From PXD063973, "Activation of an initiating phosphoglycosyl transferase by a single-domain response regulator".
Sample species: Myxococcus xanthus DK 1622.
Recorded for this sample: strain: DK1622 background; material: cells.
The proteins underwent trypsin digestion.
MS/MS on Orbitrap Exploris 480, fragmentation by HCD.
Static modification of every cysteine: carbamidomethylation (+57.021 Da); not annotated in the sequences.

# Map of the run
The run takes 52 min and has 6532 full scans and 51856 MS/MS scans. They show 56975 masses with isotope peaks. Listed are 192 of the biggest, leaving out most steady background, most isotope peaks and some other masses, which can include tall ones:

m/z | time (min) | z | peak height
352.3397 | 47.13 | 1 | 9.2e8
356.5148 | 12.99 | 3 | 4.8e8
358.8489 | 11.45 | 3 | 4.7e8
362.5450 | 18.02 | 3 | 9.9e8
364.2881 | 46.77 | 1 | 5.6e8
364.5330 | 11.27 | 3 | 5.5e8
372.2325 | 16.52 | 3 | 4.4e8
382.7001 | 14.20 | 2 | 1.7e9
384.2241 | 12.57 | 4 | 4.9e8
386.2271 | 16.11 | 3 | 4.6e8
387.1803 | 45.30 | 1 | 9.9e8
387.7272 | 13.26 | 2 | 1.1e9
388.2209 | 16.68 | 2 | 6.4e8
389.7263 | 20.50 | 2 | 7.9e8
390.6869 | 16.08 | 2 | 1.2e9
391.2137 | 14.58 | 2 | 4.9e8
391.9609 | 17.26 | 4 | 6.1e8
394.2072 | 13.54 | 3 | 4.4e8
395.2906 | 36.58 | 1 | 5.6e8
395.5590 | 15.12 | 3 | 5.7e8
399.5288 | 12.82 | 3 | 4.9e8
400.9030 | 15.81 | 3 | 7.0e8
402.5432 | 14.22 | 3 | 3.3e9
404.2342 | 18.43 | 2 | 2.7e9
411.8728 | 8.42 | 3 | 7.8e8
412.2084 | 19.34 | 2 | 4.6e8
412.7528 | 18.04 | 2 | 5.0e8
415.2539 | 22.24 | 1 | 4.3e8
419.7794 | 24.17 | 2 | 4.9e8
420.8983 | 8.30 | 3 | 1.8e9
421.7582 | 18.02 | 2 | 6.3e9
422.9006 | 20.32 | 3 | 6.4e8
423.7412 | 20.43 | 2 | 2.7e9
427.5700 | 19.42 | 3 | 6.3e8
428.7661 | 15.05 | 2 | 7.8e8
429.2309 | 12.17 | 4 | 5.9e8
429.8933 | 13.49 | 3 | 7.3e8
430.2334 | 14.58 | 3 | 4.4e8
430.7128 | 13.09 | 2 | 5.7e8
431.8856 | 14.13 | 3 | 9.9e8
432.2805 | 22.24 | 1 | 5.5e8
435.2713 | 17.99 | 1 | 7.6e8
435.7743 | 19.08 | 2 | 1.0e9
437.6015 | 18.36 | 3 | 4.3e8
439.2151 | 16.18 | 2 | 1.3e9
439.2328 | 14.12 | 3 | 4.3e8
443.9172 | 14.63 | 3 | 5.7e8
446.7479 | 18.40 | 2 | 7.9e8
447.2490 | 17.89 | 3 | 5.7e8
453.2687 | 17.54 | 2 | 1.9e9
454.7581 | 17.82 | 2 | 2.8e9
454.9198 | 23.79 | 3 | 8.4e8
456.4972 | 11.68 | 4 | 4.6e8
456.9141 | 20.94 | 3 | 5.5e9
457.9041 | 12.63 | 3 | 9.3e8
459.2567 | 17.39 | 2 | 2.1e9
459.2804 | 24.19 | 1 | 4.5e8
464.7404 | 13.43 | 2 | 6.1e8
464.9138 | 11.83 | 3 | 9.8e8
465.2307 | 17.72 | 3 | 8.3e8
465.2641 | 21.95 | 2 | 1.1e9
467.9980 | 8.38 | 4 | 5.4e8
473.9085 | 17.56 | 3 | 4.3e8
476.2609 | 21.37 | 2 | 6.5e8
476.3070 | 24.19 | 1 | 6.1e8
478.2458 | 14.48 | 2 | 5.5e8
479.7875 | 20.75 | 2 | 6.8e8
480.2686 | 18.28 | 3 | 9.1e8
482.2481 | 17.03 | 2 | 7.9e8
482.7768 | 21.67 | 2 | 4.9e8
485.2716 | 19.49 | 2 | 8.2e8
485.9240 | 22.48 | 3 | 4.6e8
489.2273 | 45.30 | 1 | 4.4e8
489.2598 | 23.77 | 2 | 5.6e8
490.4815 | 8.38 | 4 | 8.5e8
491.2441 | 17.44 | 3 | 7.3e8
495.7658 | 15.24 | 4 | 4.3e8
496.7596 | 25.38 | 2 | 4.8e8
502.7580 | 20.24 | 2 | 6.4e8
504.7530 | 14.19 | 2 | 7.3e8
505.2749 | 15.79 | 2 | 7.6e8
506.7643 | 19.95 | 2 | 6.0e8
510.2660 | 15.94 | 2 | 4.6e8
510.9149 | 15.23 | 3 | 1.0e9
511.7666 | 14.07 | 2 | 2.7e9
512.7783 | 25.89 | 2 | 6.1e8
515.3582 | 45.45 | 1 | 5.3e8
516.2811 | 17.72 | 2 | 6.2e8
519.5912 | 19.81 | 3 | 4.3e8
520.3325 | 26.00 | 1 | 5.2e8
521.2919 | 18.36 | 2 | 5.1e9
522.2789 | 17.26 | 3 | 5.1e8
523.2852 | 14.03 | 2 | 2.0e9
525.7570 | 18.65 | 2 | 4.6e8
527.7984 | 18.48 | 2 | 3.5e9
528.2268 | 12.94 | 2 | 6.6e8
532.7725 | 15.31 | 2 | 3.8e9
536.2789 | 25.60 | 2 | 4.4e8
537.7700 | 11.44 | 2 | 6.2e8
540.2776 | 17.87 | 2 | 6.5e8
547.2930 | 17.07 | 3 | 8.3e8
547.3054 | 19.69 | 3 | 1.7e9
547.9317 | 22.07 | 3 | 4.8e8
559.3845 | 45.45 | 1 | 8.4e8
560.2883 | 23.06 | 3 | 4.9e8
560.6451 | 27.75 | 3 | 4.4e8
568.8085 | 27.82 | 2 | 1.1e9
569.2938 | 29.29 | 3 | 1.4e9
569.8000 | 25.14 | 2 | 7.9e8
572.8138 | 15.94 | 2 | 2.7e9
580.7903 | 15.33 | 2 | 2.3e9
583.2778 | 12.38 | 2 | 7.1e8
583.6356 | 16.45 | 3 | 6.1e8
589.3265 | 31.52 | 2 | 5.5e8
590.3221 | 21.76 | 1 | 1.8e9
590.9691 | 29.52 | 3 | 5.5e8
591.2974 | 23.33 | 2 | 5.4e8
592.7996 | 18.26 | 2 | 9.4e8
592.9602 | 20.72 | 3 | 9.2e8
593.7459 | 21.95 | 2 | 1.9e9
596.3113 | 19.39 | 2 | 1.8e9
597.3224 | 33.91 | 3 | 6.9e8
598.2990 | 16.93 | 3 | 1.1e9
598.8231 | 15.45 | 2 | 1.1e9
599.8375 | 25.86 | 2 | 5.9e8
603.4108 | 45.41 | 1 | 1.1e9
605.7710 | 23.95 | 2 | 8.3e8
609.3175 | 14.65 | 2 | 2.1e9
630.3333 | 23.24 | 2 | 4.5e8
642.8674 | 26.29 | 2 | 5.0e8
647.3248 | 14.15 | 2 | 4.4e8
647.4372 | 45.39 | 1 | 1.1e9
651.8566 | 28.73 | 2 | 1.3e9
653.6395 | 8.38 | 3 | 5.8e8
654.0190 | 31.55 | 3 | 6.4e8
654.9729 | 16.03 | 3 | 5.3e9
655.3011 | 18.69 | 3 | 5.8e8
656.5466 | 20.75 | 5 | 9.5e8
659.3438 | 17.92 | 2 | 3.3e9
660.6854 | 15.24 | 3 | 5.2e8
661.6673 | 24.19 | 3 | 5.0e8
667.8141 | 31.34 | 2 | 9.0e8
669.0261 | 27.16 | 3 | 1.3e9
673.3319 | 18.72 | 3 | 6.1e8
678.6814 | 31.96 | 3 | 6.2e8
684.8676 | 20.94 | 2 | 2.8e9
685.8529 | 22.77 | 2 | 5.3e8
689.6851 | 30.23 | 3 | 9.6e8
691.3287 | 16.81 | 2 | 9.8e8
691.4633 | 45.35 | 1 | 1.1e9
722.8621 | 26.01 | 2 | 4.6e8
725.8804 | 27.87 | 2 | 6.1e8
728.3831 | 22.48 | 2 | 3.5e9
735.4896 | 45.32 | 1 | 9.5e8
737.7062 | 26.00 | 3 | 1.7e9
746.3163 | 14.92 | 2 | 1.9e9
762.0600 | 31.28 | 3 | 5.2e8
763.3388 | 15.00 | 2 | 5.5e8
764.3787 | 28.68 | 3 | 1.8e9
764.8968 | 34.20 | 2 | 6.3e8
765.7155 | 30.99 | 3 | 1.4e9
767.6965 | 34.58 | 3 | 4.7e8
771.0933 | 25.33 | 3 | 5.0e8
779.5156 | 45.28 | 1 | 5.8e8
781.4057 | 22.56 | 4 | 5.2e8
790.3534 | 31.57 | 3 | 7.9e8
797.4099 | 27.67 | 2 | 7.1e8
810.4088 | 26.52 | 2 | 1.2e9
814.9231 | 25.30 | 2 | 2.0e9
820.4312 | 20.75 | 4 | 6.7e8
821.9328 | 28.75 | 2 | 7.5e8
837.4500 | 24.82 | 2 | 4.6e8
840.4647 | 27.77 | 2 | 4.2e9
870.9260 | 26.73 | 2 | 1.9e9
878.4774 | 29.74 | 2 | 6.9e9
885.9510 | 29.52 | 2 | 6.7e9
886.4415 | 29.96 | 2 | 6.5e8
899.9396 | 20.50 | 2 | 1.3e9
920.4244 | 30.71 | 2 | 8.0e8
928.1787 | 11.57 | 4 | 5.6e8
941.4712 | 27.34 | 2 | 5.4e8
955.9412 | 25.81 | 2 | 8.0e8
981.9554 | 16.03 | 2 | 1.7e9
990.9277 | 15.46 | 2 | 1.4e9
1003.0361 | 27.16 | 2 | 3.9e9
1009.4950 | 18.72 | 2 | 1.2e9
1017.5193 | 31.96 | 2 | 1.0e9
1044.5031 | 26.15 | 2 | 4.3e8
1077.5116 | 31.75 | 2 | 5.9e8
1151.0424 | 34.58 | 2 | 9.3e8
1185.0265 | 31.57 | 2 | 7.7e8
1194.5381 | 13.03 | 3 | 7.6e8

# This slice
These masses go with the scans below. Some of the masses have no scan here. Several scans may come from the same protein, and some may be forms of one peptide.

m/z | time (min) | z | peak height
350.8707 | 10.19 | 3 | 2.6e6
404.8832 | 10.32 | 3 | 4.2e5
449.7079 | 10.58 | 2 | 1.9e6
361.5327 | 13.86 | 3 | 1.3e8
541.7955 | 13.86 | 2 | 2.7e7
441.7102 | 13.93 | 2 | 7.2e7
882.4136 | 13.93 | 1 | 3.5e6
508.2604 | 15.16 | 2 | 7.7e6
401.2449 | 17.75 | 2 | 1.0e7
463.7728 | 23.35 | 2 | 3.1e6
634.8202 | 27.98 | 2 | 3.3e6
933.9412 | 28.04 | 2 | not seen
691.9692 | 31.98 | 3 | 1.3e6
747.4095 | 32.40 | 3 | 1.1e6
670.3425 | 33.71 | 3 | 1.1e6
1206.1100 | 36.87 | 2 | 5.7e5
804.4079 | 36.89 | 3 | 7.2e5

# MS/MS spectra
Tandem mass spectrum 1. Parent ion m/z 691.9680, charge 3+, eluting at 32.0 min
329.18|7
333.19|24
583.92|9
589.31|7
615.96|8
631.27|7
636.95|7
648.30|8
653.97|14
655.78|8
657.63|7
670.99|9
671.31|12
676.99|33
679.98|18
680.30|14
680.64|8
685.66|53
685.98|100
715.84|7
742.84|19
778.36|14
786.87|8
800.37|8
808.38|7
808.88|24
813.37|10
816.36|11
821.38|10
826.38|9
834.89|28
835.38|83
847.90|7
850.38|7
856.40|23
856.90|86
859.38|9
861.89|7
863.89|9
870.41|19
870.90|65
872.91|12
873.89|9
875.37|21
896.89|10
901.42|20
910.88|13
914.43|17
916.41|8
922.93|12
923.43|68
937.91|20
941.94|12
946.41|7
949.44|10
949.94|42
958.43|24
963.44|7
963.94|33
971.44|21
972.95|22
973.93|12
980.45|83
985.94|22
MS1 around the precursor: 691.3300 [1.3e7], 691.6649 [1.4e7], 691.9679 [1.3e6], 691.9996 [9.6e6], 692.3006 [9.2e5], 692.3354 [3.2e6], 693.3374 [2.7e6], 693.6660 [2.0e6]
Rank 1: no peptide assigned

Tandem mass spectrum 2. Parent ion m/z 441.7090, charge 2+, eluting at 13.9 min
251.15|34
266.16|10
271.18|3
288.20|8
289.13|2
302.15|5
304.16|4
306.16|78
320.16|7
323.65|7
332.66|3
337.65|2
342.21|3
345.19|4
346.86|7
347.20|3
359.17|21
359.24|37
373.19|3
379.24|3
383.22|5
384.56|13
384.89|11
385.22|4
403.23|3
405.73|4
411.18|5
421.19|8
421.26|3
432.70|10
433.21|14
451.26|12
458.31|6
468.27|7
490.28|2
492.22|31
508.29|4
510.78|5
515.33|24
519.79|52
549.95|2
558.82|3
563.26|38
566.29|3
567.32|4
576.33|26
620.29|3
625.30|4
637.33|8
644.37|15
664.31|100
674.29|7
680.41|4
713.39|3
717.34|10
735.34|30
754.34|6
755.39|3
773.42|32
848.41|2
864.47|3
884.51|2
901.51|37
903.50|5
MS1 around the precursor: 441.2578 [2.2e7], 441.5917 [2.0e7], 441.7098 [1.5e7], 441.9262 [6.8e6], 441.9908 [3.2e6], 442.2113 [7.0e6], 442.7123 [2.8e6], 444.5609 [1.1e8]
Rank 1: FATAADMR (confidence 99%)
Source protein: Serine/threonine protein kinase (MXAN_1892, Q1DB36)
Peak annotations: {"y_2-NH3": 289.13, "b_3-H2O": 302.15, "y_2": 306.16, "b_3": 320.16, "y_6-H2O(2+)": 323.65, "y_6(2+)": 332.66, "y_7-H2O(2+)": 359.17, "b_4-H2O": 373.19, "y_3": 421.19, "p-H2O(2+)": 432.70, "y_4": 492.22, "y_5": 563.26, "y_6": 664.31, "y_7-H2O": 717.34, "y_7": 735.34}

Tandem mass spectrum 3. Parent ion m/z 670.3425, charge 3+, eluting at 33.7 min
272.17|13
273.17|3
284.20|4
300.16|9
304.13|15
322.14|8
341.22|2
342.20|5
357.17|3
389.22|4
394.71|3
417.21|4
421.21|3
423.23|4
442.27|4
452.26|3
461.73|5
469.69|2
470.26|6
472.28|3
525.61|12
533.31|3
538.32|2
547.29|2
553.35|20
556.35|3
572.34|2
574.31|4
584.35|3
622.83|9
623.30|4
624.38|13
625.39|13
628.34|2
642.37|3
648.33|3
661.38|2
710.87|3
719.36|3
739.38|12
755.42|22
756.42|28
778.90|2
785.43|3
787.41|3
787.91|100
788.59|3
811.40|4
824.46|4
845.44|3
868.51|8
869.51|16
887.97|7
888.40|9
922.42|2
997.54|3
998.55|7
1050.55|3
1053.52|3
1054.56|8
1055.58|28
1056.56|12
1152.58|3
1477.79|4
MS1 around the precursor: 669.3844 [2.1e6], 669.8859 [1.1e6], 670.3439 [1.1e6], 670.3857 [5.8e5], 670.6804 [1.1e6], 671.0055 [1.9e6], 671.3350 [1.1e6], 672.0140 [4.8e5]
Rank 1: SFSLPPLDVLEYDKTER (confidence 99%)
Source protein: FtsK/SpoIIIE family protein (MXAN_1460, Q1DCA6)
Peak annotations: {"b_3-H2O": 304.13, "b_3": 322.14, "int. VLE": 342.20, "b_4-H2O": 417.21, "int. PPLD": 423.23, "y_4": 533.31, "y_5": 648.33, "y_12(2+)": 739.38, "y_13-H2O(2+)": 778.90, "y_13(2+)": 787.91, "y_6": 811.40, "y_15(2+)": 887.97, "y_7-H2O": 922.42, "y_8": 1053.52, "y_9": 1152.58}
Another precursor seems to contribute: GLIGEIMAPAIPR/2 at m/z 669.38, with y_2 272.17, b_3 284.20, b_4 341.22, b_5 470.26, y_5 553.35, y_6 624.38, y_7 755.42, b_8 785.43, y_8 868.51, y_9 997.54

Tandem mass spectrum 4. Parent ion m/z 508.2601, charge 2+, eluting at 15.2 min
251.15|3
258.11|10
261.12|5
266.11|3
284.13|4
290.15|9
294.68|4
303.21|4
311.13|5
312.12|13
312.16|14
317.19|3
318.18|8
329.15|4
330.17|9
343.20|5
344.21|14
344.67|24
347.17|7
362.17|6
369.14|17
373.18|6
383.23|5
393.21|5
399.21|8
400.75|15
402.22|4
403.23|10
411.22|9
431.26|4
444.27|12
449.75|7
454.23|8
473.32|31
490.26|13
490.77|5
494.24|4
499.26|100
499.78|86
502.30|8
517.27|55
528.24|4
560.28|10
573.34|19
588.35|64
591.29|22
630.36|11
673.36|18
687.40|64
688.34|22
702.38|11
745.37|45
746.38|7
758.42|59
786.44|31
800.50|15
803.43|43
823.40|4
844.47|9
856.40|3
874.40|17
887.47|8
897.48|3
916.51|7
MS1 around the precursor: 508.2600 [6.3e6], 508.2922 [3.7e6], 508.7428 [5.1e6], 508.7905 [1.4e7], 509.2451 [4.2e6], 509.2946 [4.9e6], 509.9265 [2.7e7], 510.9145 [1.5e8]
Rank 1: EQQINLDR (confidence 95%)
Source protein: ER-bound oxygenase mpaB/mpaB'/Rubber oxygenase catalytic domain-containing protein (BHS09_10215, A0AAE6FXR7)
Peak annotations: {"b_2": 258.11, "y_2": 290.15, "b_3-NH3": 369.14, "y_3": 403.23, "b_4": 499.26, "y_4": 517.27, "y_5": 630.36, "y_6": 758.42, "b_7-H2O": 823.40}
Another precursor seems to contribute: AAEGPPFGDR/2 at m/z 508.74, with b_4 329.15, y_3 347.17, y_4 494.24, y_5 591.29, y_6 688.34, y_7 745.37, y_8 874.40

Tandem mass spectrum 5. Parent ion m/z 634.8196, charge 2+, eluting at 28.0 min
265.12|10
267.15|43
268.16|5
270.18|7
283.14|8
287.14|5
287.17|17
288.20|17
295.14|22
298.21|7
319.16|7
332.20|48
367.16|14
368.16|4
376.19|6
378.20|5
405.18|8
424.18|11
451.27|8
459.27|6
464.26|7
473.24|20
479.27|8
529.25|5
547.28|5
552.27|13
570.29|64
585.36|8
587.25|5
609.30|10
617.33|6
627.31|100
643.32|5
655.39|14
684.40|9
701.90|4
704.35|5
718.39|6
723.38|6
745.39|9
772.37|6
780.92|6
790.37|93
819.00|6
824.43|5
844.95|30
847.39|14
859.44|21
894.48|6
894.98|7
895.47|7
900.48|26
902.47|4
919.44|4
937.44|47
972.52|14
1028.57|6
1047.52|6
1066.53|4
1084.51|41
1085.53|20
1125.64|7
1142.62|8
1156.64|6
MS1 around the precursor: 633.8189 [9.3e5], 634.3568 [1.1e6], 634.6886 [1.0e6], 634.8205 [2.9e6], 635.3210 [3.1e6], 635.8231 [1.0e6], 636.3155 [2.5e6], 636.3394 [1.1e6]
Rank 1: not identified

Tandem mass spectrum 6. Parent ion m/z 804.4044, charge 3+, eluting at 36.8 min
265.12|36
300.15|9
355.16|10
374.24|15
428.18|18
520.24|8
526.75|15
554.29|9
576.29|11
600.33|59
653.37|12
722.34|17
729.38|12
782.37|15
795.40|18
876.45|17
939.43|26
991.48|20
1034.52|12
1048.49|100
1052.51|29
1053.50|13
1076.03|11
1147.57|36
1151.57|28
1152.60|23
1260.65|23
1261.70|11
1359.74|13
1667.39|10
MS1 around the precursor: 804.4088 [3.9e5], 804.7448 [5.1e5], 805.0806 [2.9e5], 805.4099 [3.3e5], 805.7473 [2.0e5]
Rank 1: TYYAPSNAALVIVGDFEPEQVK (confidence 90%)
Source protein: Peptidase, M16 (Pitrilysin) family (MXAN_1623, Q1DBU8)
Peak annotations: {"b_2": 265.12, "y_3": 374.24, "b_3": 428.18, "int. PSNAAL": 554.29, "y_5": 600.33, "y_6": 729.38, "y_7": 876.45, "b_9": 939.43, "y_8": 991.48, "y_9": 1048.49, "b_10": 1052.51, "y_10": 1147.57, "b_11": 1151.57, "y_11": 1260.65, "y_12": 1359.74}

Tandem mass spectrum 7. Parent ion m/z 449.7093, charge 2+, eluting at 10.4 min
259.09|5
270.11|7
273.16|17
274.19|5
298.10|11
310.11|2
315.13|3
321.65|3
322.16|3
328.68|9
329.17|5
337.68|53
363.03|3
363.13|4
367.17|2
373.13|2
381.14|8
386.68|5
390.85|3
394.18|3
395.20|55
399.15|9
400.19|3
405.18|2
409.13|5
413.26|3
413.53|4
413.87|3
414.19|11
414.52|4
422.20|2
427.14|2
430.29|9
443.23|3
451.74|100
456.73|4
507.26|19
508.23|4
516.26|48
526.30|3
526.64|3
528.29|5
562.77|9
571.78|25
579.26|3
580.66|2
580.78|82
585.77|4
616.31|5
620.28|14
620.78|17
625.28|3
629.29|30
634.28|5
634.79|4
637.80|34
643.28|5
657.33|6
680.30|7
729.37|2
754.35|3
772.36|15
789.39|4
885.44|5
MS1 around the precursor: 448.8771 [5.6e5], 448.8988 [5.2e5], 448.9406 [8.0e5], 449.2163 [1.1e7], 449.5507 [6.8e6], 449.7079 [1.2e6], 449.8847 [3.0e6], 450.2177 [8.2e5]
Relative to scan 2, the neutral mass is about 16.00 Da heavier. Moved by the same mass: that scan's y_2 to 322.16, y_5 to 579.26, y_6 to 680.30.
Rank 1: FATAADM[+15.9949]R (confidence 90%)
Source protein: Serine/threonine protein kinase (MXAN_1892, Q1DB36)
Peak annotations: {"y_2": 322.16, "y_7-H2O(2+)": 367.17, "y_5": 579.26, "y_6-CH4SO": 616.31, "y_6": 680.30}

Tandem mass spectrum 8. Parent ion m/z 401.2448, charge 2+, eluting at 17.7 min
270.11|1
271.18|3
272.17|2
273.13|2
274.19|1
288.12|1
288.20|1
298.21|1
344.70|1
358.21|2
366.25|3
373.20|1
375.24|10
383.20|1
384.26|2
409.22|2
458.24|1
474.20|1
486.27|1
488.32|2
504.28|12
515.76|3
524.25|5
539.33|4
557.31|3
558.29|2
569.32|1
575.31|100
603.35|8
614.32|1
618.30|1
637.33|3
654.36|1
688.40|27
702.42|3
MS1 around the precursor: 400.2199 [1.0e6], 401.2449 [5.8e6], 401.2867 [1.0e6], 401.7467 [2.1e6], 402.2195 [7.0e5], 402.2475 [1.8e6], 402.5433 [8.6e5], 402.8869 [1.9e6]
Rank 1: LIAESLR (confidence 60%); else LLAESLR (confidence 30%)
Source protein: FtsK/SpoIIIE family protein (MXAN_1460, Q1DCA6)
Peak annotations (top candidate): {"int. AES-H2O": 270.11, "y_2-NH3": 271.18, "int. AES": 288.12, "y_2": 288.20, "b_3": 298.21, "y_6(2+)": 344.70, "y_3-NH3": 358.21, "y_3": 375.24, "y_4-H2O": 486.27, "y_4": 504.28, "y_5-H2O": 557.31, "y_5-NH3": 558.29, "y_5": 575.31, "y_6": 688.40}

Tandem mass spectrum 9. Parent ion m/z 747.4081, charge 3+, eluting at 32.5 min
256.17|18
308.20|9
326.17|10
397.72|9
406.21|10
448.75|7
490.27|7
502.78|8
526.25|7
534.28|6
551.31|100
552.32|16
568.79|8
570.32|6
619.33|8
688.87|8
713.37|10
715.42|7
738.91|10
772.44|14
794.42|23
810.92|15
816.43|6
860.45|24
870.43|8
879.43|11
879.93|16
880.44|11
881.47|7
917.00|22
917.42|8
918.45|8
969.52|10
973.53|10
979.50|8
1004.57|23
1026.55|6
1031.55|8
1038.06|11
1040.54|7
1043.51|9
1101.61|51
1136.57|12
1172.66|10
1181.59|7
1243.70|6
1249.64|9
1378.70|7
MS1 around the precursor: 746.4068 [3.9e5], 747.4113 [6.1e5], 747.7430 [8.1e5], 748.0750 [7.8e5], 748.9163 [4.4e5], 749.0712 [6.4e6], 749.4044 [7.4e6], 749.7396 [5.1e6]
Rank 1: LAAMPEVVSVAAPPLPEQPAPR (confidence 60%)
Source protein: Cell division protein FtsK (MXAN_5187, Q1D1Y3), if the peptide is right
Peak annotations: {"b_3": 256.17, "int. PPL": 308.20, "int. PEV": 326.17, "y_7(2+)": 397.72, "y_9(2+)": 502.78, "y_10(2+)": 551.31, "y_7": 794.42, "y_9": 1004.57, "y_10": 1101.61, "y_11": 1172.66, "y_12": 1243.70}

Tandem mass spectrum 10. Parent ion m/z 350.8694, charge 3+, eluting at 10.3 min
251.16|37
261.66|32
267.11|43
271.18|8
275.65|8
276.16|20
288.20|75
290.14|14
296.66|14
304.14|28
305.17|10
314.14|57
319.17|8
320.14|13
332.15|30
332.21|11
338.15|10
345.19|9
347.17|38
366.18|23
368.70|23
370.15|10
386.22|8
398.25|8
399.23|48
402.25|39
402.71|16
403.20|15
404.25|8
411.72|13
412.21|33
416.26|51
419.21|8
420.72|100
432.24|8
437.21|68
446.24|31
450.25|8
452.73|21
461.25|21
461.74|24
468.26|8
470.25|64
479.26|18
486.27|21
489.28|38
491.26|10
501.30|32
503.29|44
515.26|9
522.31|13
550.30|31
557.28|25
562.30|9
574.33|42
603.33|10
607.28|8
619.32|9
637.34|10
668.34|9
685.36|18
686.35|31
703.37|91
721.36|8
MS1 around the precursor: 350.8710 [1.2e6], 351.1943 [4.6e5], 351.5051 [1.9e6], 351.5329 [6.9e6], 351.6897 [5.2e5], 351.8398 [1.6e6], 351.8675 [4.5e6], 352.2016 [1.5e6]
Rank 1: HELGLPKKE (confidence 99%)
Source protein: Serine/threonine protein kinase (MXAN_1892, Q1DB36)
Peak annotations: {"y_4(2+)": 251.16, "b_2": 267.11, "b_5(2+)": 275.65, "y_3": 404.25, "b_4-H2O": 419.21, "b_4": 437.21, "y_4": 501.30, "a_5": 522.31, "b_5": 550.30}
Another precursor seems to contribute: LVHEASQLR/3 at m/z 351.53, with y_2 288.20, y_3 416.26, b_4 479.26, y_4 503.29, y_5 574.33, y_6 703.37

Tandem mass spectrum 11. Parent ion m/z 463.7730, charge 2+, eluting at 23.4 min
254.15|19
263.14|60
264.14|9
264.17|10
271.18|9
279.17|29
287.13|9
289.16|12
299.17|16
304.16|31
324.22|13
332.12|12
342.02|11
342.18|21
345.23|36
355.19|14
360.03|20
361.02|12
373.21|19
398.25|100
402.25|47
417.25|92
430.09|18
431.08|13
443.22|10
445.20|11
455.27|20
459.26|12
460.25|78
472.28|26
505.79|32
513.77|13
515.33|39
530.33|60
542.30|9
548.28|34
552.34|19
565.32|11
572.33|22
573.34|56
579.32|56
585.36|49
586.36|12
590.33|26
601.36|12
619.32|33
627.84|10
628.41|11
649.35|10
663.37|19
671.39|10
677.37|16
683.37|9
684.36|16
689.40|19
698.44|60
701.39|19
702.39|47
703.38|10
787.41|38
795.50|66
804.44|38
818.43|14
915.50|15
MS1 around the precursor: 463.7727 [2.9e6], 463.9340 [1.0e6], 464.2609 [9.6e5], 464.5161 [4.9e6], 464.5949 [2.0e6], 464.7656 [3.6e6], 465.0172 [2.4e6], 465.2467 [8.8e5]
Rank 1: MPLIVEPK (confidence 99%)
Source protein: FtsK/SpoIIIE family protein (MXAN_1460, Q1DCA6)
Peak annotations: {"b_3": 342.18, "y_3-H2O": 355.19, "y_3": 373.21, "y_7(2+)": 398.25, "b_4": 455.27, "y_4": 472.28, "int. PLIVE": 552.34, "y_5": 585.36, "b_6": 683.37, "y_6": 698.44, "y_7": 795.50}
Another precursor seems to contribute: IRYDAPAKLEPALLER/4 at m/z 464.52, with y_2 304.16, y_3 417.25, y_4 530.33, b_4 548.28, b_5 619.32, b_7 787.41

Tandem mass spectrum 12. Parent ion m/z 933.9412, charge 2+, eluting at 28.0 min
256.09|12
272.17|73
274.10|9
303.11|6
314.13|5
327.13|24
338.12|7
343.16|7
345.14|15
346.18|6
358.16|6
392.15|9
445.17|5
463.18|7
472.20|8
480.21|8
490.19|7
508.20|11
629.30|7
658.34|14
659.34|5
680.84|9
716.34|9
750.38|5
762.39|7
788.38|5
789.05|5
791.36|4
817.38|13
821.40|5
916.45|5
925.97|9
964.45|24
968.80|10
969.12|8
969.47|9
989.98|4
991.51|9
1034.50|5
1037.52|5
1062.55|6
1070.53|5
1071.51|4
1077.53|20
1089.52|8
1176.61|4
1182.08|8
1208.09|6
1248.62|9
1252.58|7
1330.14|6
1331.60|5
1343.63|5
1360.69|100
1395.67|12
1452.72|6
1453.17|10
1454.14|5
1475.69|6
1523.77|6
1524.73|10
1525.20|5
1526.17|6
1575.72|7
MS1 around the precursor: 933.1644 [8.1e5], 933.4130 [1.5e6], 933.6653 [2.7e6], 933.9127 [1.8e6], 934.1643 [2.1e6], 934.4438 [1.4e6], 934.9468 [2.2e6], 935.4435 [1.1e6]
Rank 1: DQVEFGEAGLYPDGLEK (confidence 90%)
Source protein: Serine/threonine protein kinase (MXAN_1892, Q1DB36)
Peak annotations: {"b_3": 343.16, "b_4": 472.20, "y_6": 658.34, "y_7": 821.40, "y_9": 991.51, "y_10": 1062.55, "y_12": 1248.62, "y_13": 1395.67, "y_14": 1524.73}

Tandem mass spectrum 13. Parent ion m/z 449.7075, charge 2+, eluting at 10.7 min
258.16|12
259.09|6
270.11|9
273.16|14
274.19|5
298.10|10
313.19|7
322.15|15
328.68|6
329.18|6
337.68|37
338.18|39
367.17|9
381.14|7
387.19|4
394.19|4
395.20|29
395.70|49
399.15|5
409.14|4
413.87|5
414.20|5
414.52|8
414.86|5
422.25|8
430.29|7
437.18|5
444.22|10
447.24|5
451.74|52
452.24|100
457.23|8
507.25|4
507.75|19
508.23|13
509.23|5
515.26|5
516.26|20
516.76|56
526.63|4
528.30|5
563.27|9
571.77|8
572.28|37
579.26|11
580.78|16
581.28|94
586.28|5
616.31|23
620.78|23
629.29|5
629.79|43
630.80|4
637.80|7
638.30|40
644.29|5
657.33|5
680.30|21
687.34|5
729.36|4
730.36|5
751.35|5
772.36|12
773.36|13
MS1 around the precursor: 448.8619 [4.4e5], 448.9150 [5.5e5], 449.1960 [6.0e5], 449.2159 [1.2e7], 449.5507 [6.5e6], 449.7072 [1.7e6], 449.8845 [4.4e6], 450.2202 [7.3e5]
The same precursor as scan 7 and at about the same time. The peaks in common include that scan's y_2, y_5 and y_6.
Rank 1: FATAADM[+15.9949]R (confidence 90%)
Source protein: Serine/threonine protein kinase (MXAN_1892, Q1DB36)
Peak annotations: {"y_2-CH4SO": 258.16, "y_2": 322.15, "y_7-H2O(2+)": 367.17, "y_3": 437.18, "b_5-H2O": 444.22, "y_5": 579.26, "y_6-CH4SO": 616.31, "y_6": 680.30, "y_7-CH4SO": 687.34, "y_7": 751.35}

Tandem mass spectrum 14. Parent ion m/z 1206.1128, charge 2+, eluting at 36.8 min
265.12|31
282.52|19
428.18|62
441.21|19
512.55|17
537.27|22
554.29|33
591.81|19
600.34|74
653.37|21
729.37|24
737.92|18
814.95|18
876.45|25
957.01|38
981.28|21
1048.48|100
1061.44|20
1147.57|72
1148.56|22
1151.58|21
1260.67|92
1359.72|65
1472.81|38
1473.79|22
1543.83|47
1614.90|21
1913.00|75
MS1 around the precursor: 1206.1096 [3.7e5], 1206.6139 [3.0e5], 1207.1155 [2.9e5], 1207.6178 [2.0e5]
Same neutral mass as scan 6, at another charge and at about the same time. Shared peaks include that scan's b_11, y_5, y_6, y_7, y_9, y_10, y_11 and y_12.
Rank 1: TYYAPSNAALVIVGDFEPEQVK (confidence 99%)
Source protein: Peptidase, M16 (Pitrilysin) family (MXAN_1623, Q1DBU8)
Peak annotations: {"b_2": 265.12, "b_3": 428.18, "int. PSNAA": 441.21, "int. PSNAAL": 554.29, "y_5": 600.34, "y_6": 729.37, "y_7": 876.45, "y_18(2+)": 957.01, "y_9": 1048.48, "y_10": 1147.57, "b_11": 1151.58, "y_11": 1260.67, "y_12": 1359.72, "y_13": 1472.81, "y_14": 1543.83, "y_15": 1614.90, "y_18": 1913.00}

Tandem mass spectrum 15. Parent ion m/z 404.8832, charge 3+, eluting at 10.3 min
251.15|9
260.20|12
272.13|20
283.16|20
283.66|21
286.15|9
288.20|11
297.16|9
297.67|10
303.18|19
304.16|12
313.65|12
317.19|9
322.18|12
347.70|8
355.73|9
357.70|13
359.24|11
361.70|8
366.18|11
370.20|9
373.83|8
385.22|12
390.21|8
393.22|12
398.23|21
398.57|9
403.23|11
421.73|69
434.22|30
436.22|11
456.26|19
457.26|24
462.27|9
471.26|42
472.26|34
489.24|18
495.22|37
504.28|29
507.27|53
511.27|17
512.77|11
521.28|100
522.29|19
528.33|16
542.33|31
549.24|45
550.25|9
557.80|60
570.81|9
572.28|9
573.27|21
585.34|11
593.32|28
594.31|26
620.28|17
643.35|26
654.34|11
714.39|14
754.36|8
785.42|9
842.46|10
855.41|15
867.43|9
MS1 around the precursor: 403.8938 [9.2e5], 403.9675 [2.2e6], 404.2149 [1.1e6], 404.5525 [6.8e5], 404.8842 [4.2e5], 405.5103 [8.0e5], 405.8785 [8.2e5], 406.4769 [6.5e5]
Rank 1: DGVVGAADGAKPR (confidence 99%)
Source protein: FtsK/SpoIIIE family protein (MXAN_1460, Q1DCA6)
Peak annotations: {"b_3": 272.13, "y_6(2+)": 322.18, "y_7(2+)": 357.70, "y_8(2+)": 393.22, "y_9(2+)": 421.73, "y_10(2+)": 471.26, "y_5": 528.33, "y_6": 643.35, "y_7": 714.39, "y_8": 785.42, "y_9": 842.46}
Another precursor seems to contribute: LRGEHLTVER/3 at m/z 403.89, with y_2 304.16, y_3 403.23, b_4 456.26, y_4 504.28, b_5 593.32

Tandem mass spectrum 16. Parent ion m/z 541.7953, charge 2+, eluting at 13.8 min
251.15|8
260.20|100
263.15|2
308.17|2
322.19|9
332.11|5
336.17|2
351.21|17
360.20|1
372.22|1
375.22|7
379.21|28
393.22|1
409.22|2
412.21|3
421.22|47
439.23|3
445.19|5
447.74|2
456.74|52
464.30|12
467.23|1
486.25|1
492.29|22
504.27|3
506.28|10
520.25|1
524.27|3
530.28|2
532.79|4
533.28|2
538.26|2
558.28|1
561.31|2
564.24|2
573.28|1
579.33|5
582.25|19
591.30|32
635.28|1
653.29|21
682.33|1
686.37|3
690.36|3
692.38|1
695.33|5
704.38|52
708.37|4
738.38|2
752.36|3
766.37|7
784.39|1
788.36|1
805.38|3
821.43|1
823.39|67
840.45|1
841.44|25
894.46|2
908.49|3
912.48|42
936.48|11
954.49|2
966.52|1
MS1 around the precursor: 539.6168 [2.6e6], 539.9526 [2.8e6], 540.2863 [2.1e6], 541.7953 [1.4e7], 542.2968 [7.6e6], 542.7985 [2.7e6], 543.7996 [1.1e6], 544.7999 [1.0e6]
Rank 1: AVAHLSEDLK (confidence 99%)
Source protein: Serine/threonine protein kinase (MXAN_1892, Q1DB36)
Peak annotations: {"int. HL": 251.15, "y_2": 260.20, "int. VAH": 308.17, "int. AHL": 322.19, "int. SED": 332.11, "a_4": 351.21, "y_3": 375.22, "b_4": 379.21, "int. AHLS": 409.22, "y_7(2+)": 421.22, "int. LSED": 445.19, "y_8-H2O(2+)": 447.74, "y_8(2+)": 456.74, "a_5": 464.30, "int. HLSE": 467.23, "y_4-H2O": 486.25, "b_5": 492.29, "y_4": 504.27, "y_9(2+)": 506.28, "p-H2O(2+)": 532.79, "p-NH3(2+)": 533.28, "b_6-H2O": 561.31, "y_5-H2O": 573.28, "b_6": 579.33, "y_5": 591.30, "y_6-H2O": 686.37, "b_7-H2O": 690.36, "y_6": 704.38, "b_7": 708.37, "b_8-H2O": 805.38, "b_8": 823.39, "y_7": 841.44, "y_8-H2O": 894.46, "a_9": 908.49, "y_8": 912.48, "b_9": 936.48}

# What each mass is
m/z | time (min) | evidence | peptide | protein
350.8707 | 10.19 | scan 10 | HELGLPKKE | Serine/threonine protein kinase (Q1DB36)
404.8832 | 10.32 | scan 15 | DGVVGAADGAKPR | FtsK/SpoIIIE family protein (Q1DCA6)
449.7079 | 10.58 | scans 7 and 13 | FATAADM[+15.9949]R | Serine/threonine protein kinase (Q1DB36)
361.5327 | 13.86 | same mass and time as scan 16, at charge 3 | AVAHLSEDLK | Serine/threonine protein kinase (Q1DB36)
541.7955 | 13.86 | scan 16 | AVAHLSEDLK | Serine/threonine protein kinase (Q1DB36)
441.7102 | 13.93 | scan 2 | FATAADMR | Serine/threonine protein kinase (Q1DB36)
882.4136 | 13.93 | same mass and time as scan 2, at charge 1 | FATAADMR | Serine/threonine protein kinase (Q1DB36)
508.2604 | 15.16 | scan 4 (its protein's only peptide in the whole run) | EQQINLDR | ER-bound oxygenase mpaB/mpaB'/Rubber oxygenase catalytic domain-containing protein (A0AAE6FXR7) (rests on one peptide)
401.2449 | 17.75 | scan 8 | LIAESLR (I or L uncertain) | FtsK/SpoIIIE family protein (Q1DCA6)
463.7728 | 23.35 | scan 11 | MPLIVEPK | FtsK/SpoIIIE family protein (Q1DCA6)
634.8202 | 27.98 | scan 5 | unknown | -
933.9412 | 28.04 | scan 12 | DQVEFGEAGLYPDGLEK | Serine/threonine protein kinase (Q1DB36)
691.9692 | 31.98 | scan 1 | unknown | -
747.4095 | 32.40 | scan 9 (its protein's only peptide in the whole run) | LAAMPEVVSVAAPPLPEQPAPR (uncertain) | Cell division protein FtsK (Q1D1Y3), if the peptide is right (rests on one peptide)
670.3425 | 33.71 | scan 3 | SFSLPPLDVLEYDKTER | FtsK/SpoIIIE family protein (Q1DCA6)
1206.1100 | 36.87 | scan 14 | TYYAPSNAALVIVGDFEPEQVK | Peptidase, M16 (Pitrilysin) family (Q1DBU8)
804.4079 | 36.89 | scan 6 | TYYAPSNAALVIVGDFEPEQVK | Peptidase, M16 (Pitrilysin) family (Q1DBU8)

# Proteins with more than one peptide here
- Scans 2, 7, 10, 12, 13 and 16: 4 peptides of Serine/threonine protein kinase (MXAN_1892, Q1DB36). These scans cover residues 298-307, 322-329 and 365-390 of its 390 residues.
- Scans 3, 8, 11 and 15: 4 peptides of FtsK/SpoIIIE family protein (MXAN_1460, Q1DCA6). These scans cover residues 124-130, 472-479, 501-517 and 1035-1047 of its 1063 residues.